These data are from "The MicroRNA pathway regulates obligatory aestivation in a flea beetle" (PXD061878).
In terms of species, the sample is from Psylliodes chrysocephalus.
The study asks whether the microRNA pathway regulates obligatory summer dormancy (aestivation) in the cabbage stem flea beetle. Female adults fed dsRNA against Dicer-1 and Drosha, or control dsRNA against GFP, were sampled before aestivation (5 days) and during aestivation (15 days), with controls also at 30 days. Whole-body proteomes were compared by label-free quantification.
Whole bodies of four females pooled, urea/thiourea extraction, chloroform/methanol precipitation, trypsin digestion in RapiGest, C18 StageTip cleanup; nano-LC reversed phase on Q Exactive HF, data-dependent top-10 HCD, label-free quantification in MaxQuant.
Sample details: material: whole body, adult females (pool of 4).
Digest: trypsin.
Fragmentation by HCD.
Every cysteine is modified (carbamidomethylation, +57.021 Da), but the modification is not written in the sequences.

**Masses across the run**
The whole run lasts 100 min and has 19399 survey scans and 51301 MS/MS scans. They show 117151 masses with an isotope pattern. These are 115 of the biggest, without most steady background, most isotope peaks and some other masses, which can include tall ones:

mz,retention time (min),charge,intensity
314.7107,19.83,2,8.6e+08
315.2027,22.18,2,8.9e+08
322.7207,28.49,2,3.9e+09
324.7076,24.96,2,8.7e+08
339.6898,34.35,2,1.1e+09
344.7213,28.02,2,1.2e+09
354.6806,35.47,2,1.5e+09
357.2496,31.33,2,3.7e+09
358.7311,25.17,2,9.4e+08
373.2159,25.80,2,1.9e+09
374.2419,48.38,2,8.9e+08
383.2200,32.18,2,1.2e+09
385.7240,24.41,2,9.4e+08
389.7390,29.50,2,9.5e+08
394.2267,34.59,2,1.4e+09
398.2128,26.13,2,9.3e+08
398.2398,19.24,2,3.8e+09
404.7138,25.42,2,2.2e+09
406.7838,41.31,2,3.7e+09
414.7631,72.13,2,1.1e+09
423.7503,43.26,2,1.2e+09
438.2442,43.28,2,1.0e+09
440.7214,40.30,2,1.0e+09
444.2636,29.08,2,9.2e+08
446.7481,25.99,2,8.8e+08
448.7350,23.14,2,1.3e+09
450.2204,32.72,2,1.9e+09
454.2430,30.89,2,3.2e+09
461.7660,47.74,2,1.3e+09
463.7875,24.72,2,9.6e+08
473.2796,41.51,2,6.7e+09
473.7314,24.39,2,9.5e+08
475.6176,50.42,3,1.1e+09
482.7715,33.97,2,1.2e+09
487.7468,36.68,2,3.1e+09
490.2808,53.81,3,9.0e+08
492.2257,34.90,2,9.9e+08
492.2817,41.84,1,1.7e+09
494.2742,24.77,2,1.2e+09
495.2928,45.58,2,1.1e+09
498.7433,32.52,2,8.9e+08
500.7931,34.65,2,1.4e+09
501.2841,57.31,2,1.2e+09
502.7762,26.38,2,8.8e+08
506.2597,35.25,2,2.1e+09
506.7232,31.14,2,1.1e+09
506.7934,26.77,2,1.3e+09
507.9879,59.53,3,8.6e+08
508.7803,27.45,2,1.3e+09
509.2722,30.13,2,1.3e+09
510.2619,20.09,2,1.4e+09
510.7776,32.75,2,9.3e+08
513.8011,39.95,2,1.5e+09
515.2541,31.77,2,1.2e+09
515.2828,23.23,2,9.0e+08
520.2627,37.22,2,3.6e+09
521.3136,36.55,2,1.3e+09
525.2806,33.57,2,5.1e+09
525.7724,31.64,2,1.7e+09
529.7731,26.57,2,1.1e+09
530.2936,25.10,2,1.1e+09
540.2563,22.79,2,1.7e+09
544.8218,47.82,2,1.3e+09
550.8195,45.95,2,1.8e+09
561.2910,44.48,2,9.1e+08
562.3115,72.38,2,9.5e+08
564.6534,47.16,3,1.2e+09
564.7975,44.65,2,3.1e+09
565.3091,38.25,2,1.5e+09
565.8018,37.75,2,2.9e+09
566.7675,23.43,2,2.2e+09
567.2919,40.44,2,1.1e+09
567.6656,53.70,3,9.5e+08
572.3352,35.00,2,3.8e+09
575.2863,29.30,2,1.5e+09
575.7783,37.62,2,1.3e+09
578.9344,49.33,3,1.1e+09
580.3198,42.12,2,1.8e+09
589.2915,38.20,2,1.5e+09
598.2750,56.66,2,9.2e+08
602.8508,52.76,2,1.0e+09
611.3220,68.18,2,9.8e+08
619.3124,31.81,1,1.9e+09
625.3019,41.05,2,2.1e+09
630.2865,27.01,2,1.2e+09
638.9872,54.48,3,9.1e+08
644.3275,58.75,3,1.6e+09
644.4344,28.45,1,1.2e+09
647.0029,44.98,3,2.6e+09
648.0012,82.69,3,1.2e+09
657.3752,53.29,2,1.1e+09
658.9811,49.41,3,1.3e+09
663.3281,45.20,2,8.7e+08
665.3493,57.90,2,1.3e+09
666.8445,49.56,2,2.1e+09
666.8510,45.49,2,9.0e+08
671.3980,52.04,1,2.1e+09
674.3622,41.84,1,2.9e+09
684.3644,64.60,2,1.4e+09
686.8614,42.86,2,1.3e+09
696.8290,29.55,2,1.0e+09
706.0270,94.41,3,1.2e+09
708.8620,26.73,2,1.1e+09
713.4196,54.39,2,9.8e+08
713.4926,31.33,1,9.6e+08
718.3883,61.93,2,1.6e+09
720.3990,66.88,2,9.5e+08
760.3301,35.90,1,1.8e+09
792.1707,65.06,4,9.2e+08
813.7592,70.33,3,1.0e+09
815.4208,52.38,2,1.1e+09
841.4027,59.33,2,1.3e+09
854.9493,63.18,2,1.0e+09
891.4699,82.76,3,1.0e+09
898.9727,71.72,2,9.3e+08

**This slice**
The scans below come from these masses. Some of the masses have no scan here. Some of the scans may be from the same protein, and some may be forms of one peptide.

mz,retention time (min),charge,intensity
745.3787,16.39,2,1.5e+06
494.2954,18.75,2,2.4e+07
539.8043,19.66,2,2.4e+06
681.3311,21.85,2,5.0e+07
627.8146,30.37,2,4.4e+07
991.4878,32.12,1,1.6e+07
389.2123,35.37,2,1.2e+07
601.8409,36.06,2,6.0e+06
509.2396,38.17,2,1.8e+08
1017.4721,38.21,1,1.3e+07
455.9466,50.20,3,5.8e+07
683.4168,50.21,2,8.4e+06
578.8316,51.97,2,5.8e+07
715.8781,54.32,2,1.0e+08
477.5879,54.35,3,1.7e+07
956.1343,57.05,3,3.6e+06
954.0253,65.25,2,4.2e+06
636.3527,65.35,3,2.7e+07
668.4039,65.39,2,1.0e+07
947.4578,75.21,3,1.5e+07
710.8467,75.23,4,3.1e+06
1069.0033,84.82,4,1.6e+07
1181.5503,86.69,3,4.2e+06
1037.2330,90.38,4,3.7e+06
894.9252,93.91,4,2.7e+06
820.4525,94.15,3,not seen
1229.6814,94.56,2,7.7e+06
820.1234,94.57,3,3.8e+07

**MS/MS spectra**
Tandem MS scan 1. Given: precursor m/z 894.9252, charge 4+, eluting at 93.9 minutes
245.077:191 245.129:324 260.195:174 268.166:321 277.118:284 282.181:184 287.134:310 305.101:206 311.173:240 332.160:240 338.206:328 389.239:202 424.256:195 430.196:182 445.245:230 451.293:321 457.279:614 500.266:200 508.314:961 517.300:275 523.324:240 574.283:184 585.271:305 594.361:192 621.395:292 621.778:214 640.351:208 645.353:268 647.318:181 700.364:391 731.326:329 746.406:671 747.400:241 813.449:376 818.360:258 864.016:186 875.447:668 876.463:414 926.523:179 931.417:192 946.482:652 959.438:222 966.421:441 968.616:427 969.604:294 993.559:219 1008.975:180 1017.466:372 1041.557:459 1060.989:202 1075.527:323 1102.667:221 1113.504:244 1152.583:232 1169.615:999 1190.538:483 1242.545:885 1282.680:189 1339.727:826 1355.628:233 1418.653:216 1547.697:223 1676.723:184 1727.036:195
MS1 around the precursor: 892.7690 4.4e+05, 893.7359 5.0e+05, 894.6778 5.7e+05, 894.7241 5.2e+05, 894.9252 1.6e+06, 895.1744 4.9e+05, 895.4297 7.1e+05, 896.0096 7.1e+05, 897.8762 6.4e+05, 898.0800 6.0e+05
Peak annotations:
260.20	y2
389.24	y3
517.30	y4
645.35	y5
746.41	y6
875.45	y7
946.48	y8
1075.53	y9
1190.54	y10
1418.65	y12
1547.70	y13
1676.72	y14
1017.47	y17^2+
1060.99	y18^2+
287.13	b3
647.32	b6
966.42	b9
1113.50	b10
1242.55	b11
1355.63	b12
500.27	y4-NH3
1008.98	y17-NH3^2+
332.16	int. SPF
445.25	int. SPFL
731.33	int. PFLEED
Proposed peptides: {"TGQVNFDGFFEIVSPFLEEDLDEAETQQELK isolated at M+2": "99%"}
Protein: EF-hand domain-containing protein (PSYICH_LOCUS7317, A0A9P0CXV4)

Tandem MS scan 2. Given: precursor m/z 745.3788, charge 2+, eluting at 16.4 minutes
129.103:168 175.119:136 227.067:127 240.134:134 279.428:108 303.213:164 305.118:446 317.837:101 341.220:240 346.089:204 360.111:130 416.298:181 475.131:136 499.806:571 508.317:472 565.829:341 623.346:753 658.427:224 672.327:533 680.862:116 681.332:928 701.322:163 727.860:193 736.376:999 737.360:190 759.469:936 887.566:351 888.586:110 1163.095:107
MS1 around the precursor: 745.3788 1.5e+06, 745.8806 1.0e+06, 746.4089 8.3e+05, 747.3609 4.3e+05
Peak annotations:
303.21	y2
416.30	y3
658.43	y5
759.47	y6
887.57	y7
508.32	y8^2+
565.83	y9^2+
623.35	y10^2+
680.86	y11^2+
360.11	b3
475.13	b4
672.33	b11^2+
129.10	y1-H2O
499.81	y8-NH3^2+
227.07	b2-H2O
736.38	prec-H2O^2+
346.09	int. DDD
Proposed peptides: {"(ac)-SDDDQKTEIIRK": "99%"}
Protein: EF-hand domain-containing protein (PSYICH_LOCUS7317, A0A9P0CXV4)

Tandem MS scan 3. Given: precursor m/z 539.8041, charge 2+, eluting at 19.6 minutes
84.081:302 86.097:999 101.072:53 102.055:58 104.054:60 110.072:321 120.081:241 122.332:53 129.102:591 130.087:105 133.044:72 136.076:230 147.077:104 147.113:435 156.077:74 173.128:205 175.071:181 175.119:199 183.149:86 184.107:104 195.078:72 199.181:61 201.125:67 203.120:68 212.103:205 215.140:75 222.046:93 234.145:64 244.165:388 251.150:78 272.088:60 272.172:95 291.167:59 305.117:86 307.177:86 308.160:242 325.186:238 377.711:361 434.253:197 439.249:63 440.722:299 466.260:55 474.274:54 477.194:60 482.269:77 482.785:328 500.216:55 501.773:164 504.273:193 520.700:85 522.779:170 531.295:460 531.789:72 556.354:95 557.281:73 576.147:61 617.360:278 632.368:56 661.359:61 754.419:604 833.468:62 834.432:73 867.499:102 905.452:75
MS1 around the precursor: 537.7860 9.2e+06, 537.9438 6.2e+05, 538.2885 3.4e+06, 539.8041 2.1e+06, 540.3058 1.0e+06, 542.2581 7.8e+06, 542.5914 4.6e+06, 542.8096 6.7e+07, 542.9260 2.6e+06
Peak annotations:
147.11	y1
234.15	y2
291.17	y3
504.27	y5
617.36	y6
754.42	y7
377.71	y7^2+
867.50	y8
434.25	y8^2+
482.79	y9^2+
212.10	b2
325.19	b3
129.10	y1-H2O
130.09	y1-NH3
474.27	y9-NH3^2+
195.08	b2-NH3
307.18	b3-H2O
308.16	b3-NH3
184.11	a2
531.30	prec-NH3^2+
251.15	int. IH
84.08	immonium K-NH3
86.10	immonium L/I
110.07	immonium H
Proposed peptides: {"NPIHLNVGSK": "99%"}
Protein: RNA helicase (PSYICH_LOCUS13022, A0A9P0GH16)

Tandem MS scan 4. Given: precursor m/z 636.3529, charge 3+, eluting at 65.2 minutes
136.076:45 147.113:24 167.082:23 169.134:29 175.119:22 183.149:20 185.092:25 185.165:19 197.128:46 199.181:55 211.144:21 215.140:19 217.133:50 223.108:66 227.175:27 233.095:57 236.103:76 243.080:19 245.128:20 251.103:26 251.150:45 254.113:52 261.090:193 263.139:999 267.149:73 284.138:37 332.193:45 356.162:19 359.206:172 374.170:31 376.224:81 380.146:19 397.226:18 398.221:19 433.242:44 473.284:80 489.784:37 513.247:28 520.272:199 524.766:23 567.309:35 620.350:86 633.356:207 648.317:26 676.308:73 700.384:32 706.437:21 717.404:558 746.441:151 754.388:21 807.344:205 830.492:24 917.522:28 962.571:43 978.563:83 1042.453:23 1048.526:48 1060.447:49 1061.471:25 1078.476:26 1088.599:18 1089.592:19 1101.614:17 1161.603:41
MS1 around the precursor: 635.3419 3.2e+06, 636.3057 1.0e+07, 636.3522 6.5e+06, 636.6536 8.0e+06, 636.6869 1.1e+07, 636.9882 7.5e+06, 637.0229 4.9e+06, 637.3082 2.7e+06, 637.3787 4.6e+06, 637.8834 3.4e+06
Peak annotations:
147.11	y1
332.19	y3
433.24	y4
520.27	y5
633.36	y6
746.44	y7
1088.60	y11
1048.53	b9
524.77	b9^2+
1161.60	b10
267.15	a2
Proposed peptides: {"FFKPWLGDGLLISTGQK": "99%"}
Protein: Cytochrome P450 (PSYICH_LOCUS5171, A0A9P0CLY5)

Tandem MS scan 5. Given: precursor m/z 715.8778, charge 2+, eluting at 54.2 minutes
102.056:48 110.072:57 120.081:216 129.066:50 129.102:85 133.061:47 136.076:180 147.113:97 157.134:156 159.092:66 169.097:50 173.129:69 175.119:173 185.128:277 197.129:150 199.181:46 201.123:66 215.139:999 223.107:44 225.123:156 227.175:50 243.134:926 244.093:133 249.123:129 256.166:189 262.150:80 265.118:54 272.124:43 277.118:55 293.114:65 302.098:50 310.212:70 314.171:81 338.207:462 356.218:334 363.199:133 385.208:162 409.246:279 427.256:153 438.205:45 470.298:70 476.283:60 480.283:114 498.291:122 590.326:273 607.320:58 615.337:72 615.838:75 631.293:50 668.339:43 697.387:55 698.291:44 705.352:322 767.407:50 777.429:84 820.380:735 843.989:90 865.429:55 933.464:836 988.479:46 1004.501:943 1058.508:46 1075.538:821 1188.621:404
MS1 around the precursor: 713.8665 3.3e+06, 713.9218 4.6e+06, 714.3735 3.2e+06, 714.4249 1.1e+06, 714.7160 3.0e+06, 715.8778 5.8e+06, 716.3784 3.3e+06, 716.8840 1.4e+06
Peak annotations:
175.12	y1
262.15	y2
363.20	y3
476.28	y4
590.33	y5
705.35	y6
820.38	y7
933.46	y8
1004.50	y9
1075.54	y10
1188.62	y11
243.13	b2
356.22	b3
427.26	b4
498.29	b5
1058.51	y10-NH3
225.12	b2-H2O
338.21	b3-H2O
409.25	b4-H2O
480.28	b5-H2O
102.06	a1
215.14	a2
470.30	a5
157.13	int. LA-CO
185.13	int. LA
199.18	int. IL-CO
227.18	int. IL
256.17	int. LAA
Proposed peptides: {"EILAALDDNLTSR": "99%"}
Protein: EF-hand domain-containing protein (PSYICH_LOCUS7317, A0A9P0CXV4)

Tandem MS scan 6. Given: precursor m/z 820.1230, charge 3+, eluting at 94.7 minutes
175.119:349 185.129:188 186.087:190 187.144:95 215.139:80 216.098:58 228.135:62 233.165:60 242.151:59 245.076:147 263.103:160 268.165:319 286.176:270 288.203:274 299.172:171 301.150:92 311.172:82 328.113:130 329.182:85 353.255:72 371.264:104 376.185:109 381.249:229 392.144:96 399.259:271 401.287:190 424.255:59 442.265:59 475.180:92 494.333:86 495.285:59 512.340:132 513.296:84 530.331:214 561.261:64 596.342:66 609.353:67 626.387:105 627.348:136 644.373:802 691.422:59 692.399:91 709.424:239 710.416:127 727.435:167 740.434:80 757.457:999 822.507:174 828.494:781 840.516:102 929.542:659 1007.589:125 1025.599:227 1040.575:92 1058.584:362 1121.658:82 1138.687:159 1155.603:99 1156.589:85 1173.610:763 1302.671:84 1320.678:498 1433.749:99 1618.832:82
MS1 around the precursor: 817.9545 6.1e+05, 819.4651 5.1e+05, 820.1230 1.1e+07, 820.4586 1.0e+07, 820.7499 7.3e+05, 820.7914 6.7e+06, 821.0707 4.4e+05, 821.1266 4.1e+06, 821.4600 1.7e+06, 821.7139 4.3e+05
Peak annotations:
175.12	y1
288.20	y2
401.29	y3
530.33	y4
644.37	y5
757.46	y6
828.49	y7
929.54	y8
1058.58	y9
1173.61	y10
1320.68	y11
1618.83	y14
185.13	b2
286.18	b3
399.26	b4
512.34	b5
626.39	b6
727.44	b7
840.52	b8
1025.60	b10
1138.69	b11
627.35	y5-NH3
740.43	y6-NH3
1040.58	y9-H2O
1155.60	y10-H2O
1156.59	y10-NH3
1302.67	y11-H2O
268.17	b3-H2O
381.25	b4-H2O
494.33	b5-H2O
709.42	b7-H2O
822.51	b8-H2O
1007.59	b10-H2O
1121.66	b11-NH3
371.26	a4
186.09	int. GQ
187.14	int. TI-CO
215.14	int. TI
216.10	int. NT
228.14	int. LN
242.15	int. QL
245.08	int. DE
263.10	int. FD
299.17	int. IGQ
311.17	int. LNT-H2O
329.18	int. LNT
376.19	int. LFD
392.14	int. FDE
442.27	int. TILN
Proposed peptides: {"IATILNTIGQLFDETALNELIR": "99%"}
Protein: EF-hand domain-containing protein (PSYICH_LOCUS7317, A0A9P0CXV4)

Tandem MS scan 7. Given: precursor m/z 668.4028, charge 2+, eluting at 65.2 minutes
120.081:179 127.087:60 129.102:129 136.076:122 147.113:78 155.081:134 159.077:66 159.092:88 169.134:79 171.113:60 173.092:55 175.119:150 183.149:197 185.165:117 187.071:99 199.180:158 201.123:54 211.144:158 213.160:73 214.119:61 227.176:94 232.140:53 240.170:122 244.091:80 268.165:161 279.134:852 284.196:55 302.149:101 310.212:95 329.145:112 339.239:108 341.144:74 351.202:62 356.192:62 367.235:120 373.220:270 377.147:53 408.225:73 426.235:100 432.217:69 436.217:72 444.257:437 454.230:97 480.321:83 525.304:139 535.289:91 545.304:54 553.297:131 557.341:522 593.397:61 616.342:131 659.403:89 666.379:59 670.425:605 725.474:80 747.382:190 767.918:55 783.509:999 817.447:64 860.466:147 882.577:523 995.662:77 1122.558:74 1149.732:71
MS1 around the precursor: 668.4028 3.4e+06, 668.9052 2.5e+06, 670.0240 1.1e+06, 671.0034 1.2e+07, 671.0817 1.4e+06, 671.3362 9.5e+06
Peak annotations:
175.12	y1
373.22	y3
444.26	y4
557.34	y5
670.43	y6
783.51	y7
882.58	y8
995.66	y9
1149.73	y11
187.07	b2
244.09	b3
341.14	b4
454.23	b5
553.30	b6
666.38	b7
356.19	y3-NH3
436.22	b5-H2O
535.29	b6-H2O
159.08	a2
426.24	a5
525.30	a6
659.40	prec-H2O^2+
127.09	int. GP-CO
155.08	int. GP
183.15	int. PI-CO
185.17	int. IV-CO
199.18	int. LI-CO
211.14	int. PI
213.16	int. IV
227.18	int. LI
268.17	int. GPI
310.21	int. PIV
367.24	int. GPIV
Proposed peptides: {"GEGPIVLILAPTR": "99%"}
Protein: RNA helicase (PSYICH_LOCUS13022, A0A9P0GH16)

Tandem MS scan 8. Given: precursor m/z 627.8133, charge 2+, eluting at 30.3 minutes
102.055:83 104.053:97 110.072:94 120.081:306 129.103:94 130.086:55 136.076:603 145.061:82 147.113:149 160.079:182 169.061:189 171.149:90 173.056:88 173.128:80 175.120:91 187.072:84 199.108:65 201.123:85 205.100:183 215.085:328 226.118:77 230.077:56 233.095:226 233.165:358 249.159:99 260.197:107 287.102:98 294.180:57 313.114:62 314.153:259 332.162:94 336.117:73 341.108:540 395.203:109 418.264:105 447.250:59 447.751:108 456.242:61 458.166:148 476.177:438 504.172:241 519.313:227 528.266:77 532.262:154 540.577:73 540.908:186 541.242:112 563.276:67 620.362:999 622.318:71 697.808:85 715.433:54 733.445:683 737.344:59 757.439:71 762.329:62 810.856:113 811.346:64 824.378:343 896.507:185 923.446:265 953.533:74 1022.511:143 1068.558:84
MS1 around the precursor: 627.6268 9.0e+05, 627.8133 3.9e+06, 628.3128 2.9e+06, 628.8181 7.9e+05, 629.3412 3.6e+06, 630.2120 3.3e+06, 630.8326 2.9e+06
Peak annotations:
147.11	y1
260.20	y2
418.26	y4
519.31	y5
620.36	y6
733.45	y7
896.51	y8
953.53	y9
1068.56	y10
187.07	b2
129.10	y1-H2O
130.09	y1-NH3
715.43	y7-H2O
169.06	b2-H2O
341.11	b4-H2O
504.17	b5-H2O
102.06	a1
145.06	int. GN(deam)-CO
173.06	int. GN(deam)
230.08	int. GN(deam)G
336.12	int. N(deam)GY
136.08	immonium Y
Proposed peptides: {"EGN(deam)GYITTGTLK": "99%"}
Protein: EF-hand domain-containing protein (PSYICH_LOCUS7317, A0A9P0CXV4)

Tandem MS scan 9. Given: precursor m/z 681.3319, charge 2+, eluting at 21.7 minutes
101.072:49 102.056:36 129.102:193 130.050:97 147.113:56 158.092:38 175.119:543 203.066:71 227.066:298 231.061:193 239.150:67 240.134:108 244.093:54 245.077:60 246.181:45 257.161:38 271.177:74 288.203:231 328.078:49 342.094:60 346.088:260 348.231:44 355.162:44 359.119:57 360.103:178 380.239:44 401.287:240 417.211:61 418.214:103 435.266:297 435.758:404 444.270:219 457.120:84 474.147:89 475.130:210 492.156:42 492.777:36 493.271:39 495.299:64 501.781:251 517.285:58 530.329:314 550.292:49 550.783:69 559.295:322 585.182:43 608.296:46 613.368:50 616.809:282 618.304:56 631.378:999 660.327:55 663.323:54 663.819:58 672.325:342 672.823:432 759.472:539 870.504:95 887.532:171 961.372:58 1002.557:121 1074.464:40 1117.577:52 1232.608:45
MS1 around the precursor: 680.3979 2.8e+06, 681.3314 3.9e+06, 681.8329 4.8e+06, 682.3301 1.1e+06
Compared with scan 2, this peptide measures about 128.09 Da lighter. Shared peaks include that scan's b3 and b4. Shifted by that mass: scan 2's y2 to 175.12 (y1 here), y3 to 288.20 (y2 here), y5 to 530.33 (y4 here), y6 to 631.38 (y5 here), y7 to 759.47 (y6 here).
Peak annotations:
175.12	y1
288.20	y2
401.29	y3
530.33	y4
631.38	y5
759.47	y6
380.24	y6^2+
887.53	y7
444.27	y7^2+
1002.56	y8
501.78	y8^2+
1117.58	y9
559.30	y9^2+
1232.61	y10
616.81	y10^2+
130.05	b1
245.08	b2
360.10	b3
475.13	b4
961.37	b8
1074.46	b9
158.09	y1-NH3
271.18	y2-NH3
613.37	y5-H2O
870.50	y7-NH3
435.27	y7-H2O^2+
435.76	y7-NH3^2+
492.78	y8-H2O^2+
493.27	y8-NH3^2+
550.29	y9-H2O^2+
550.78	y9-NH3^2+
608.30	y10-NH3^2+
227.07	b2-H2O
342.09	b3-H2O
457.12	b4-H2O
585.18	b5-H2O
102.06	a1
672.33	prec-H2O^2+
672.82	prec-NH3^2+
203.07	int. DD-CO
231.06	int. DD
244.09	int. DQ
257.16	int. QK
346.09	int. DDD
359.12	int. DDQ
474.15	int. DDDQ
101.07	immonium Q
Proposed peptides: {"(ac)-SDDDQKTEIIR": "99%"}
Protein: EF-hand domain-containing protein (PSYICH_LOCUS7317, A0A9P0CXV4)

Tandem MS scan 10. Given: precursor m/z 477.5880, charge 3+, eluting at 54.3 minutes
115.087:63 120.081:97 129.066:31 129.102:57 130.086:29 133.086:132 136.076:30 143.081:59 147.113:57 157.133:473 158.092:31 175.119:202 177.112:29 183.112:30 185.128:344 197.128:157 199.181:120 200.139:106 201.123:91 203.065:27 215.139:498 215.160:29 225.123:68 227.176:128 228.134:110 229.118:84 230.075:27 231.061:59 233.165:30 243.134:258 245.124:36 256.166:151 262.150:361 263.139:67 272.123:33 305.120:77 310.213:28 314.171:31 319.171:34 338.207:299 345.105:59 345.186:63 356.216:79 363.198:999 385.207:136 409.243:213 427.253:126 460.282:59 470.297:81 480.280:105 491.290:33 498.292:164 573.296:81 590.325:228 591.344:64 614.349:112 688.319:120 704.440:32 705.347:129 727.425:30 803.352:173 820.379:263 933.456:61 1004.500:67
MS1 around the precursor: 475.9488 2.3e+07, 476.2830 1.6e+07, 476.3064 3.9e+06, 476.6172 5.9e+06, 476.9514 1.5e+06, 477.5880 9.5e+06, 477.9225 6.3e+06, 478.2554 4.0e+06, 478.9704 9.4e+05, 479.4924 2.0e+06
Same neutral mass as scan 5, in a different charge state and at about the same time. The peaks in common include scan 5's y1, y2, y3, y5, y6, y7, y8 and y9.
Peak annotations:
175.12	y1
262.15	y2
363.20	y3
590.33	y5
705.35	y6
820.38	y7
933.46	y8
1004.50	y9
243.13	b2
356.22	b3
427.25	b4
498.29	b5
158.09	y1-NH3
245.12	y2-NH3
345.19	y3-H2O
573.30	y5-NH3
688.32	y6-NH3
803.35	y7-NH3
225.12	b2-H2O
338.21	b3-H2O
409.24	b4-H2O
480.28	b5-H2O
215.14	a2
470.30	a5
115.09	int. AA-CO
143.08	int. AA
157.13	int. LA-CO
185.13	int. LA
199.18	int. IL-CO
200.14	int. NL-CO
201.12	int. LD-CO
203.07	int. DD-CO
227.18	int. IL
228.13	int. NL
229.12	int. LD
230.08	int. DN
231.06	int. DD
256.17	int. LAA
345.11	int. DDN
Proposed peptides: {"EILAALDDNLTSR": "99%"}
Protein: EF-hand domain-containing protein (PSYICH_LOCUS7317, A0A9P0CXV4)

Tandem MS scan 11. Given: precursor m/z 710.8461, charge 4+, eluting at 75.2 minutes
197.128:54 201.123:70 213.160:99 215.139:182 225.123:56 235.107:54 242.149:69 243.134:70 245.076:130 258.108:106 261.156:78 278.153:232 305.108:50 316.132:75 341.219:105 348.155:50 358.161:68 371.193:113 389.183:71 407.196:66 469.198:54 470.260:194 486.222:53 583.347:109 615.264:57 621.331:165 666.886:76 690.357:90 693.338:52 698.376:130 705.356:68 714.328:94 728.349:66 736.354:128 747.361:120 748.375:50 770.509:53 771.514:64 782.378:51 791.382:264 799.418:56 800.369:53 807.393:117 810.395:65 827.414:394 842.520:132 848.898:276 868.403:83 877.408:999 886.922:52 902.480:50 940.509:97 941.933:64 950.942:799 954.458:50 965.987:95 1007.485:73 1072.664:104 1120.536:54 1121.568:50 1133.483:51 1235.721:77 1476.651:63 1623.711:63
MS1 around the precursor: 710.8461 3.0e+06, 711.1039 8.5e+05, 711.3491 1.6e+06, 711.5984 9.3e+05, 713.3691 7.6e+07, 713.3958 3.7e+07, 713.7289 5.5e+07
Peak annotations:
278.15	y2
407.20	y3
621.33	y5
736.35	y6
807.39	y7
954.46	y8
690.36	y12^2+
791.38	y14^2+
848.90	y15^2+
877.41	y16^2+
950.94	y17^2+
1007.49	y18^2+
213.16	b2
341.22	b3
470.26	b4
583.35	b5
698.38	b6
827.41	b7
940.51	b8
389.18	y3-H2O
782.38	y14-H2O^2+
868.40	y16-H2O^2+
941.93	y17-H2O^2+
810.40	b7-NH3
799.42	a7
197.13	int. TL-H2O
215.14	int. TL
225.12	int. EI-H2O
242.15	int. IQ
243.13	int. EI
245.08	int. DE
258.11	int. QE
358.16	int. EID
371.19	int. IQE
486.22	int. QEID
Proposed peptides: {"VIQEIDEIFGDSDRPATFADTLEMK": "99%"}
Protein: Cytochrome P450 (PSYICH_LOCUS5171, A0A9P0CLY5)

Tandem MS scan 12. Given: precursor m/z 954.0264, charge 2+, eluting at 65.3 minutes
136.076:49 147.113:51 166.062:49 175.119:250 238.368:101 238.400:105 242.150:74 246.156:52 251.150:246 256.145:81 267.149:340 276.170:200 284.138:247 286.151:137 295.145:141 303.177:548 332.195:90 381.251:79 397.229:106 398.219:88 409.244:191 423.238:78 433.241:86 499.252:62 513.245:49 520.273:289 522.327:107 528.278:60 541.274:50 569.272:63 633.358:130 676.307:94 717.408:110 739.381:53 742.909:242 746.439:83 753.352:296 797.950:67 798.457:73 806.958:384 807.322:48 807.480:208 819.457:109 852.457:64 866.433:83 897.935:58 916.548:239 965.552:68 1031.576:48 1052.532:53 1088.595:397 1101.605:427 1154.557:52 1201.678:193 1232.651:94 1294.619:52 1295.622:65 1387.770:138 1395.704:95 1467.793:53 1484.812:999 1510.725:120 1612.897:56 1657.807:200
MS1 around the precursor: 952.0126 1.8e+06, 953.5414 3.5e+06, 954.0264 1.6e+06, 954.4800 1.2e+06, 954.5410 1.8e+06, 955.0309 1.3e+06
Same neutral mass as scan 4, in a different charge state and at about the same time. Shared peaks include that scan's y1, y3, y4, y5, y6, y7 and y11.
Peak annotations:
147.11	y1
332.20	y3
433.24	y4
520.27	y5
633.36	y6
746.44	y7
916.55	y9
1031.58	y10
1088.60	y11
1201.68	y12
1484.81	y14
742.91	y14^2+
1612.90	y15
806.96	y15^2+
295.15	b2
423.24	b3
819.46	b6
1387.77	b12
1467.79	y14-NH3
797.95	y15-H2O^2+
267.15	a2
256.15	int. PW-CO
276.17	int. FK
284.14	int. PW
569.27	int. PWLGD
798.46	y15-H2O^2+ isotope
Proposed peptides: {"FFKPWLGDGLLISTGQK": "99%"}
Protein: Cytochrome P450 (PSYICH_LOCUS5171, A0A9P0CLY5)

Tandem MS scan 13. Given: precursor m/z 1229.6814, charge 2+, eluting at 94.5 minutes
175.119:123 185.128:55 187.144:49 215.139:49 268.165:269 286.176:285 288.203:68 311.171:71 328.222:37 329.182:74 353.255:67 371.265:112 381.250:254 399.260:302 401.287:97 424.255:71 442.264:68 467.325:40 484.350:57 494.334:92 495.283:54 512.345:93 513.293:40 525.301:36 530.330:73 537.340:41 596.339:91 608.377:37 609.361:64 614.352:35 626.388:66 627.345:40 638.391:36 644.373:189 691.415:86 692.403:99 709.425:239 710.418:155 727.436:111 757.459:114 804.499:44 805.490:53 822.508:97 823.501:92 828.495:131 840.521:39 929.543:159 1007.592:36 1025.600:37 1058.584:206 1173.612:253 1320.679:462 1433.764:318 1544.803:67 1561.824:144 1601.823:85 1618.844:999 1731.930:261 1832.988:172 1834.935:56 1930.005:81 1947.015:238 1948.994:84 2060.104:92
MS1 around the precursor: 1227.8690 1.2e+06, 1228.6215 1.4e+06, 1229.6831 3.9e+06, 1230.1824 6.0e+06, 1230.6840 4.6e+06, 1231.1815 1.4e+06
The same neutral mass as scan 6, in a different charge state and at about the same time. Recurring here: that scan's y5, y6, y7, y8, y9, y10, y11 and y14.
Peak annotations:
175.12	y1
288.20	y2
401.29	y3
530.33	y4
644.37	y5
757.46	y6
828.50	y7
929.54	y8
1058.58	y9
1173.61	y10
1320.68	y11
1433.76	y12
1561.82	y13
1618.84	y14
1731.93	y15
1832.99	y16
1947.02	y17
2060.10	y18
185.13	b2
286.18	b3
399.26	b4
512.35	b5
626.39	b6
727.44	b7
840.52	b8
1025.60	b10
627.35	y5-NH3
1544.80	y13-NH3
1601.82	y14-NH3
1930.01	y17-NH3
268.17	b3-H2O
381.25	b4-H2O
494.33	b5-H2O
608.38	b6-H2O
609.36	b6-NH3
709.43	b7-H2O
822.51	b8-H2O
823.50	b8-NH3
1007.59	b10-H2O
371.27	a4
484.35	a5
187.14	int. TI-CO
215.14	int. TI
311.17	int. LNT-H2O
328.22	int. TIL
329.18	int. LNT
442.26	int. TILN
Proposed peptides: {"IATILNTIGQLFDETALNELIR": "99%"}
Protein: EF-hand domain-containing protein (PSYICH_LOCUS7317, A0A9P0CXV4)

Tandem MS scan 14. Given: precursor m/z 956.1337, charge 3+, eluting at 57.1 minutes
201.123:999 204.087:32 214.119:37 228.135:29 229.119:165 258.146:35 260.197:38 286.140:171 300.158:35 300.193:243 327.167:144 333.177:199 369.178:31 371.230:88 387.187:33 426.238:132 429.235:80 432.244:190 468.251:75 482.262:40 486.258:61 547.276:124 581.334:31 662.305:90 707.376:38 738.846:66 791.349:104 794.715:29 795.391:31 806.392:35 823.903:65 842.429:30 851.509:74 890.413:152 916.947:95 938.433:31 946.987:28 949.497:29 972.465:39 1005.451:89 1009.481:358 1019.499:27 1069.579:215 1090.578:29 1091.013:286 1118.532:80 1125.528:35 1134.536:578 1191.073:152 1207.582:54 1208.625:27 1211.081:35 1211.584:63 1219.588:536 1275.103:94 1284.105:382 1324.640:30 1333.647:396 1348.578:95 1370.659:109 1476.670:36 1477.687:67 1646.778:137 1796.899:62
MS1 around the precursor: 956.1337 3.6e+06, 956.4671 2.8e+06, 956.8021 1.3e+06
Peak annotations:
333.18	y3
432.24	y4
547.28	y5
662.31	y6
791.35	y7
890.41	y8
1005.45	y9
1118.53	y10
1348.58	y12
1476.67	y13
738.85	y13^2+
795.39	y14^2+
1646.78	y15
823.90	y15^2+
916.95	y17^2+
1009.48	y19^2+
1091.01	y20^2+
1134.54	y21^2+
1191.07	y22^2+
1219.59	y23^2+
1284.11	y24^2+
1333.65	y25^2+
201.12	b2
300.19	b3
429.24	b4
486.26	b5
258.15	y2-H2O
972.47	y18-NH3^2+
1125.53	y21-H2O^2+
1211.08	y23-NH3^2+
1275.10	y24-H2O^2+
1324.64	y25-H2O^2+
468.25	b5-H2O
581.33	b6-H2O
229.12	int. VE
286.14	int. VEG
300.16	int. EGL
387.19	int. EGLS
1211.58	y23-NH3^2+ isotope
Proposed peptides: {"TVVEGLSYGQSVGLKDDLDVEDDVGEK": "99%"}
Protein: Cytochrome P450 (PSYICH_LOCUS5171, A0A9P0CLY5)

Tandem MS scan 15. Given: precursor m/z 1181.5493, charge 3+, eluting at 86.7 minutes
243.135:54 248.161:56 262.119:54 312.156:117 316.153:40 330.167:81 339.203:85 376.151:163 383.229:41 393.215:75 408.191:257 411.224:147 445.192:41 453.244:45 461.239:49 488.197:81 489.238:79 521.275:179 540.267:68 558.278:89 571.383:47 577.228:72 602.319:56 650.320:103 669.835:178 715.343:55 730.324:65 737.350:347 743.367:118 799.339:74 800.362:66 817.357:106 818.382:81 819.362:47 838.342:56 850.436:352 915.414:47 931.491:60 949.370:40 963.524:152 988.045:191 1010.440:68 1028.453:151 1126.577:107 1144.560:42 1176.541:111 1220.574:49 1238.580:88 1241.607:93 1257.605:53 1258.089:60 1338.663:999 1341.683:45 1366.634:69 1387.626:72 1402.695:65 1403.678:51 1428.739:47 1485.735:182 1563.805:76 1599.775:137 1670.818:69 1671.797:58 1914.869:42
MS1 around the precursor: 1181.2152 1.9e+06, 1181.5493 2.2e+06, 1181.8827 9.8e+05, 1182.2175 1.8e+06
Peak annotations:
248.16	y2
408.19	y3
521.28	y4
650.32	y5
737.35	y6
850.44	y7
963.52	y8
1126.58	y9
1241.61	y10
1338.66	y11
669.84	y11^2+
1485.74	y12
743.37	y12^2+
1599.78	y13
1670.82	y14
1914.87	y16
1257.61	y21^2+
243.14	b2
330.17	b3
558.28	b5
730.32	b7
817.36	b8
1028.45	b10
1238.58	b12
1366.63	b13
312.16	b3-H2O
411.22	b4-H2O
540.27	b5-H2O
799.34	b8-H2O
1010.44	b10-H2O
1220.57	b12-H2O
262.12	int. NF
316.15	int. SVE
339.20	int. PIQ
376.15	int. PDY
453.24	int. NPIQ
489.24	int. PDYI
602.32	int. PDYIL
715.34	int. PIQNFD
Proposed peptides: {"EISVEGDSPNPIQNFDEANFPDYILSEICTK isolated at M+1": "90%", "EISVEGDSPNPIQN(deam)FDEANFPDYILSEICTK": "5%"}
A deamidated peptide is hard to tell from a heavier isotope of the unmodified one.
Protein: RNA helicase (PSYICH_LOCUS13022, A0A9P0GH16)

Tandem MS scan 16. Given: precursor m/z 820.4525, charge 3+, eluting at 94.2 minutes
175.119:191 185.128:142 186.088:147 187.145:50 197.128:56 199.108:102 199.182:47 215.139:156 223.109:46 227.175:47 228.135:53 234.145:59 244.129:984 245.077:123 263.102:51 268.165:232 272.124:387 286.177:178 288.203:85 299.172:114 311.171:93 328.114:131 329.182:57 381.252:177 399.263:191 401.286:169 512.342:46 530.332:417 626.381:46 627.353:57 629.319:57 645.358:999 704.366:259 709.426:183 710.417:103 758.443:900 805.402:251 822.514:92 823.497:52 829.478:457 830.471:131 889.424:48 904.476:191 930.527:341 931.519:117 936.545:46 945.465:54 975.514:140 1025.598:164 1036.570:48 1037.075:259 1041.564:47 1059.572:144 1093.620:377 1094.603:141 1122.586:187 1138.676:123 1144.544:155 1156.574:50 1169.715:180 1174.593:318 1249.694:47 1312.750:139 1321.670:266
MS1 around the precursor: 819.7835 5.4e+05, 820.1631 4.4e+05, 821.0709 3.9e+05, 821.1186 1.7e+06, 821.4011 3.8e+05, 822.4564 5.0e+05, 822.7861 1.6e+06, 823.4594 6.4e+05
Against scan 13, the neutral mass is about 0.99 Da heavier. Shared peaks include that scan's b4, b5, b6, b10, y1, y2, y3 and y4. Shifted by that mass: scan 13's y5 to 645.36, y6 to 758.44, y7 to 829.48, y8 to 930.53, y9 to 1059.57.
Peak annotations:
175.12	y1
288.20	y2
401.29	y3
530.33	y4
645.36	y5
758.44	y6
829.48	y7
930.53	y8
1059.57	y9
1174.59	y10
1321.67	y11
185.13	b2
286.18	b3
399.26	b4
512.34	b5
626.38	b6
1025.60	b10
1138.68	b11
627.35	y5-H2O
1041.56	y9-H2O
1156.57	y10-H2O
268.17	b3-H2O
381.25	b4-H2O
709.43	b7-H2O
710.42	b7-NH3
822.51	b8-H2O
823.50	b8-NH3
186.09	int. GQ
187.15	int. TI-CO
197.13	int. TI-H2O
199.18	int. IL-CO
215.14	int. TI
227.18	int. IL
228.14	int. LN
245.08	int. DE
263.10	int. FD
299.17	int. IGQ
311.17	int. LNT-H2O
329.18	int. LNT
Proposed peptides: {"IATILNTIGQLFDETALN(deam)ELIR": "99%"}
Protein: EF-hand domain-containing protein (PSYICH_LOCUS7317, A0A9P0CXV4)

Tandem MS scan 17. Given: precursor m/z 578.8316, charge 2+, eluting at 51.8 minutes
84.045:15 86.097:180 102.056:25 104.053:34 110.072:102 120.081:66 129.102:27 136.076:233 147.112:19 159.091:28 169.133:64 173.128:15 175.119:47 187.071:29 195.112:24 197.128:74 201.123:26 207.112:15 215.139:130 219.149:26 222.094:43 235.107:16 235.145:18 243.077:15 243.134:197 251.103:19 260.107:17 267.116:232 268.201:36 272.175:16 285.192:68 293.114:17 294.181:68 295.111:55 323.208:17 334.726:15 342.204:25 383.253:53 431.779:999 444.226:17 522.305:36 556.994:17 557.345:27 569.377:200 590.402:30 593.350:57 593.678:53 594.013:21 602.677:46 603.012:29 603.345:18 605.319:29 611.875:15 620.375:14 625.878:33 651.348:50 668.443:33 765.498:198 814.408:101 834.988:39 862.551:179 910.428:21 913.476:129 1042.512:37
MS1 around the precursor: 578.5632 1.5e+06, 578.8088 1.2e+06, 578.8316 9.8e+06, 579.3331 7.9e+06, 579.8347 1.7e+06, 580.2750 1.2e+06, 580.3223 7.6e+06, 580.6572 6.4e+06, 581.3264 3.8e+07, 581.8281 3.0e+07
Peak annotations:
175.12	y1
569.38	y5
285.19	y5^2+
668.44	y6
334.73	y6^2+
765.50	y7
383.25	y7^2+
862.55	y8
431.78	y8^2+
295.11	b2
267.12	a2
169.13	int. PV-CO
195.11	int. PP
197.13	int. PV
294.18	int. PPV
86.10	immonium L/I
104.05	immonium M
136.08	immonium Y
Proposed peptides: {"MYPPVPIIAR": "98%"}
Protein: Cytochrome P450 (PSYICH_LOCUS5171, A0A9P0CLY5)

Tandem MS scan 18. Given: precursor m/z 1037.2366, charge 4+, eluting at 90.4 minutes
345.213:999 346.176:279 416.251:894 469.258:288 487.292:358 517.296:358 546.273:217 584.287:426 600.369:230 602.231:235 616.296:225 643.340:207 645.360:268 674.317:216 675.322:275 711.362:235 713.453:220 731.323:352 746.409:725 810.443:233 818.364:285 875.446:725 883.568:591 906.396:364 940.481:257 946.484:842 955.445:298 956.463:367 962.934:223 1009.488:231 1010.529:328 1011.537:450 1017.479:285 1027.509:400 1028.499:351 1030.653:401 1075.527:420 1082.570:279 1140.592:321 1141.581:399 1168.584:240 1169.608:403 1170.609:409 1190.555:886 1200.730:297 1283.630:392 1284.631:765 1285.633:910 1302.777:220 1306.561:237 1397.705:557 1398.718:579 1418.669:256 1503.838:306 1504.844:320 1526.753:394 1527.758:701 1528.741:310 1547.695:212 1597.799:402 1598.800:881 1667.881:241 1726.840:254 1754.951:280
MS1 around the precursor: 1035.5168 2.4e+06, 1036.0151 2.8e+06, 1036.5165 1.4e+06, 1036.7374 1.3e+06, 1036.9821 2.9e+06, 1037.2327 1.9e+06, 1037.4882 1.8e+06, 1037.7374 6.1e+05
Peak annotations:
517.30	y4
645.36	y5
746.41	y6
875.45	y7
946.48	y8
1075.53	y9
1190.56	y10
1418.67	y12
1547.70	y13
1017.48	y17^2+
955.45	b9
906.40	b16^2+
962.93	b17^2+
1285.63	y11-H2O
616.30	int. PFLEE
731.32	int. PFLEED
Proposed peptides: {"NDPDKTGQVNFDGFFEIVSPFLEEDLDEAETQQELK isolated at M+2": "90%"}
Protein: EF-hand domain-containing protein (PSYICH_LOCUS7317, A0A9P0CXV4)

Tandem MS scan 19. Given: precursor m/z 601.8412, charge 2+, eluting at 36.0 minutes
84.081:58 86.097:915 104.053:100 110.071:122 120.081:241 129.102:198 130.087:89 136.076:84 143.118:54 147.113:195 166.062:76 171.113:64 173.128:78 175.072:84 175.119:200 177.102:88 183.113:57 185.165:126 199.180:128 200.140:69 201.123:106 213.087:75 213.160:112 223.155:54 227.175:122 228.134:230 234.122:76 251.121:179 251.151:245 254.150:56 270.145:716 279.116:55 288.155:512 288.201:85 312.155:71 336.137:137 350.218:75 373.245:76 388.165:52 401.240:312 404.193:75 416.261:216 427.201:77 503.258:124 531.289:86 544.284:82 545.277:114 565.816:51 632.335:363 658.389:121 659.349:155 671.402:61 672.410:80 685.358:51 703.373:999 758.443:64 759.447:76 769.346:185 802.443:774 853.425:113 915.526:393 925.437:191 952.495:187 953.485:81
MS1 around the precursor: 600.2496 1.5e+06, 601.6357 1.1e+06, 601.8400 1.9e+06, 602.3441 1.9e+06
Peak annotations:
175.12	y1
416.26	y4
531.29	y5
632.34	y6
703.37	y7
802.44	y8
915.53	y9
175.07	b2
288.16	b3
401.24	b4
685.36	y7-H2O
270.15	b3-H2O
373.25	a4
143.12	int. VA-CO
171.11	int. VA
173.13	int. SI-CO
183.11	int. SI-H2O
185.17	int. LV-CO
199.18	int. IL-CO
201.12	int. SI
213.16	int. LV
227.18	int. IL
86.10	immonium L/I
Proposed peptides: {"SSILVATDVAAR": "99%"}
Protein: RNA helicase (PSYICH_LOCUS13022, A0A9P0GH16)

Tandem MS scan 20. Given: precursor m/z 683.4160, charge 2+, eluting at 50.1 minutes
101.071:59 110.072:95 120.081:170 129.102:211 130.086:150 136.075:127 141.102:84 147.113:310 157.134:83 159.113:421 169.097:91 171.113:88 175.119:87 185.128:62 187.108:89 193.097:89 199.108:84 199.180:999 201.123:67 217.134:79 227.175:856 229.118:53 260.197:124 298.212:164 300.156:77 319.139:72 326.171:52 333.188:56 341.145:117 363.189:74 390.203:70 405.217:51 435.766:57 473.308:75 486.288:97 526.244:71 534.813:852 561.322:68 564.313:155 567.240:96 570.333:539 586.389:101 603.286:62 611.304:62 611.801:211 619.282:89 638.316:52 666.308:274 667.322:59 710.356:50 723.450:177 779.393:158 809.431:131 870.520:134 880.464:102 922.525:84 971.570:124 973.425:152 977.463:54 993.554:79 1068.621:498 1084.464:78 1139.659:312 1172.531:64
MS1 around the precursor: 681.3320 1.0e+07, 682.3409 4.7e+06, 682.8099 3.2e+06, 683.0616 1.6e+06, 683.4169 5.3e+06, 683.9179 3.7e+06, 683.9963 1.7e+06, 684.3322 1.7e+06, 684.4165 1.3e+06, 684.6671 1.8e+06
Peak annotations:
147.11	y1
260.20	y2
473.31	y4
586.39	y5
723.45	y6
870.52	y7
435.77	y7^2+
971.57	y8
486.29	y8^2+
1068.62	y9
534.81	y9^2+
1139.66	y10
570.33	y10^2+
227.18	b2
298.21	b3
129.10	y1-H2O
130.09	y1-NH3
561.32	y10-H2O^2+
199.18	a2
141.10	int. AP-CO
157.13	int. IA-CO
169.10	int. AP
171.11	int. PT-CO
185.13	int. IA
199.11	int. PT
110.07	immonium H
120.08	immonium F
Proposed peptides: {"LIAPTFHLNVLK": "99%"}
Protein: Cytochrome P450 (PSYICH_LOCUS5171, A0A9P0CLY5)

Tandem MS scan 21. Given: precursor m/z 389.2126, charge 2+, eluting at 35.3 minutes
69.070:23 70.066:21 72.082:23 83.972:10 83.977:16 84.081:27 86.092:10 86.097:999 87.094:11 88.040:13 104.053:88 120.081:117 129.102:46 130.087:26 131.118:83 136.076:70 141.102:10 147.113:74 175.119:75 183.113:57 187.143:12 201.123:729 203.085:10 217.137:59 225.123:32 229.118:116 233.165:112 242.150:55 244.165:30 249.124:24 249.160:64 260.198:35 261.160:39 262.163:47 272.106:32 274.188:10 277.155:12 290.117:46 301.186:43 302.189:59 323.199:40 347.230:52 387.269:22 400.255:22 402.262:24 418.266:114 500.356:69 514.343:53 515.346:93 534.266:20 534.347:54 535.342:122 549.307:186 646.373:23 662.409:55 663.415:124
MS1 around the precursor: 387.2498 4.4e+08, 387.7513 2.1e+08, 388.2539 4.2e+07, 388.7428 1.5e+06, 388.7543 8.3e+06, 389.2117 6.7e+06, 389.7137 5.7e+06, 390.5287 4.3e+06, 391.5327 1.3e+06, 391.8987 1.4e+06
Peak annotations:
147.11	y1
260.20	y2
347.23	y3
418.27	y4
549.31	y5
229.12	b2
129.10	y1-H2O
130.09	y1-NH3
400.26	y4-H2O
88.04	a1
201.12	a2
203.09	int. MA
272.11	int. MAS-H2O
290.12	int. MAS
84.08	immonium K-NH3
86.10	immonium L/I
104.05	immonium M
Proposed peptides: {"DLMASLK": "98%"}
Protein: HMG box domain-containing protein (PSYICH_LOCUS6689, A0A9P0GE99)

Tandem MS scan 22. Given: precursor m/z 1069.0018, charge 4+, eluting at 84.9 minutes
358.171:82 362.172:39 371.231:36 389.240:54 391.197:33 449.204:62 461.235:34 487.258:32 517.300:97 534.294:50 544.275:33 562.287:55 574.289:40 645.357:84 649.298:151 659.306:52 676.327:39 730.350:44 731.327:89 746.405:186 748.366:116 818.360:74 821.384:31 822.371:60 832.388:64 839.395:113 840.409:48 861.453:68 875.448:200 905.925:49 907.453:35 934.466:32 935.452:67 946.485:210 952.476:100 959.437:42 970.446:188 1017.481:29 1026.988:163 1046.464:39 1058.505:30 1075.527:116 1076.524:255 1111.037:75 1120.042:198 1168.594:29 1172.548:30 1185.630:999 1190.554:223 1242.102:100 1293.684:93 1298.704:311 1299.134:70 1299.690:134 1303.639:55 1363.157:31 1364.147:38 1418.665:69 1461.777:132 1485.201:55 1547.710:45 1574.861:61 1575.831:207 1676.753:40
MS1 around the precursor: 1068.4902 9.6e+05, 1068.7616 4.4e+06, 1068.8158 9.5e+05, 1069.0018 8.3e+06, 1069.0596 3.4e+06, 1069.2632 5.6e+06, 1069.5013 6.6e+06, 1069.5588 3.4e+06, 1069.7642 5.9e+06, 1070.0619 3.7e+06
Peak annotations:
389.24	y3
517.30	y4
645.36	y5
746.41	y6
875.45	y7
946.49	y8
1075.53	y9
1190.55	y10
1303.64	y11
1418.67	y12
1547.71	y13
1676.75	y14
1017.48	y17^2+
358.17	b3
730.35	b13^2+
832.39	b15^2+
905.93	b16^2+
970.45	b17^2+
1026.99	b18^2+
1076.52	b19^2+
1120.04	b20^2+
1242.10	b22^2+
1363.16	b24^2+
1485.20	b26^2+
371.23	y3-H2O
1058.51	y9-NH3
1172.55	y10-H2O
391.20	b7-H2O^2+
839.40	b8-NH3
1111.04	b20-H2O^2+
487.26	int. PFLE
731.33	int. PFLEED
Proposed peptides: {"KNDPDKTGQVNFDGFFEIVSPFLEEDLDEAETQQELK isolated at M+1": "90%"}
Protein: EF-hand domain-containing protein (PSYICH_LOCUS7317, A0A9P0CXV4)

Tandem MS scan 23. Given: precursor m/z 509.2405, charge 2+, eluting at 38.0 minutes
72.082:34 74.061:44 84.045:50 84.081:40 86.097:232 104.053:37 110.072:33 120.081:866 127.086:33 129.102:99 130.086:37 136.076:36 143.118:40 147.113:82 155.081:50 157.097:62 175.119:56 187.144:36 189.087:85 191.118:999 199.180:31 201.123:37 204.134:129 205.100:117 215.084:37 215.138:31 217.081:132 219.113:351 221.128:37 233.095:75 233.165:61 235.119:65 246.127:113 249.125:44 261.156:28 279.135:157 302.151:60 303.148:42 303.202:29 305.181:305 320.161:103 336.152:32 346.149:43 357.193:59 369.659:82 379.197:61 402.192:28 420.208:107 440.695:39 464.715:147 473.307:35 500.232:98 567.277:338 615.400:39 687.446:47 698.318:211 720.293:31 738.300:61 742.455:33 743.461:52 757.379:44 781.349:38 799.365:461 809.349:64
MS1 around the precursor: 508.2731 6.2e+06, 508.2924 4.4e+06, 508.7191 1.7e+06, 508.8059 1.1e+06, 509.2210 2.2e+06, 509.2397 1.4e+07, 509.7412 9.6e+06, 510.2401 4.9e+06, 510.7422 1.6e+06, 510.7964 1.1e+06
Peak annotations:
147.11	y1
204.13	y2
305.18	y3
420.21	y4
567.28	y5
698.32	y6
799.37	y7
219.11	b2
320.16	b3
129.10	y1-H2O
130.09	y1-NH3
781.35	y7-H2O
464.72	y8-H2O^2+
302.15	b3-H2O
191.12	a2
500.23	prec-H2O^2+
189.09	int. DT-CO
205.10	int. TM-CO
215.08	int. TM-H2O
217.08	int. DT
221.13	int. FT-CO
233.10	int. TM
249.13	int. FT
74.06	immonium T
84.08	immonium K-NH3
104.05	immonium M
120.08	immonium F
Proposed peptides: {"AFTMFDTGK": "99%"}
Protein: EF-hand domain-containing protein (PSYICH_LOCUS7317, A0A9P0CXV4)

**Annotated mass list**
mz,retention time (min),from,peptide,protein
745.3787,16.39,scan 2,(ac)-SDDDQKTEIIRK,EF-hand domain-containing protein (A0A9P0CXV4)
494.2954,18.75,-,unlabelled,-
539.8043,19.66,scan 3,NPIHLNVGSK,RNA helicase (A0A9P0GH16)
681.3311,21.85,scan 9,(ac)-SDDDQKTEIIR,EF-hand domain-containing protein (A0A9P0CXV4)
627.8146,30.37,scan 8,EGN(deam)GYITTGTLK,EF-hand domain-containing protein (A0A9P0CXV4)
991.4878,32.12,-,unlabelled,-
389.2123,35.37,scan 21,DLMASLK,HMG box domain-containing protein (A0A9P0GE99)
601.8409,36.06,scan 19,SSILVATDVAAR,RNA helicase (A0A9P0GH16)
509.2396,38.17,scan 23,AFTMFDTGK,EF-hand domain-containing protein (A0A9P0CXV4)
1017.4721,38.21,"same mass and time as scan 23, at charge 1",AFTMFDTGK,EF-hand domain-containing protein (A0A9P0CXV4)
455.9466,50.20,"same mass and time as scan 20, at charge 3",LIAPTFHLNVLK,Cytochrome P450 (A0A9P0CLY5)
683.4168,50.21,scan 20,LIAPTFHLNVLK,Cytochrome P450 (A0A9P0CLY5)
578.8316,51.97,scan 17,MYPPVPIIAR,Cytochrome P450 (A0A9P0CLY5)
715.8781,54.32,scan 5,EILAALDDNLTSR,EF-hand domain-containing protein (A0A9P0CXV4)
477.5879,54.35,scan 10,EILAALDDNLTSR,EF-hand domain-containing protein (A0A9P0CXV4)
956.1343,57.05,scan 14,TVVEGLSYGQSVGLKDDLDVEDDVGEK,Cytochrome P450 (A0A9P0CLY5)
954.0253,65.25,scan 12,FFKPWLGDGLLISTGQK,Cytochrome P450 (A0A9P0CLY5)
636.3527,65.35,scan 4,FFKPWLGDGLLISTGQK,Cytochrome P450 (A0A9P0CLY5)
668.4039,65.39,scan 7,GEGPIVLILAPTR,RNA helicase (A0A9P0GH16)
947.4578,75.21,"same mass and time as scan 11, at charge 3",VIQEIDEIFGDSDRPATFADTLEMK,Cytochrome P450 (A0A9P0CLY5)
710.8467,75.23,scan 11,VIQEIDEIFGDSDRPATFADTLEMK,Cytochrome P450 (A0A9P0CLY5)
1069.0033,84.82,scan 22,KNDPDKTGQVNFDGFFEIVSPFLEEDLDEAETQQELK isolated at M+1,EF-hand domain-containing protein (A0A9P0CXV4)
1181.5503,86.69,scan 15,EISVEGDSPNPIQNFDEANFPDYILSEICTK isolated at M+1,RNA helicase (A0A9P0GH16)
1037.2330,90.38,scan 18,NDPDKTGQVNFDGFFEIVSPFLEEDLDEAETQQELK isolated at M+2,EF-hand domain-containing protein (A0A9P0CXV4)
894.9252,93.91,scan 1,TGQVNFDGFFEIVSPFLEEDLDEAETQQELK isolated at M+2,EF-hand domain-containing protein (A0A9P0CXV4)
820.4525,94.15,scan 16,IATILNTIGQLFDETALN(deam)ELIR,EF-hand domain-containing protein (A0A9P0CXV4)
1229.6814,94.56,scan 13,IATILNTIGQLFDETALNELIR,EF-hand domain-containing protein (A0A9P0CXV4)
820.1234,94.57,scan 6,IATILNTIGQLFDETALNELIR,EF-hand domain-containing protein (A0A9P0CXV4)

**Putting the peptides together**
- Scans 1, 2, 5, 6, 8, 9, 10, 13, 16, 18, 22 and 23: 9 peptides of EF-hand domain-containing protein (PSYICH_LOCUS7317, A0A9P0CXV4). These scans cover residues 2-22, 31-89 and 98-122 of its 165 residues.
- Scans 3, 7, 15 and 19: 4 peptides of RNA helicase (PSYICH_LOCUS13022, A0A9P0GH16). These scans cover residues 123-153, 206-218, 337-346 and 435-446 of its 565 residues.
- Scans 4, 11, 12, 14, 17 and 20: 5 peptides of Cytochrome P450 (PSYICH_LOCUS5171, A0A9P0CLY5). These scans cover residues 125-141, 148-159, 302-328, 388-412 and 424-433 of its 561 residues.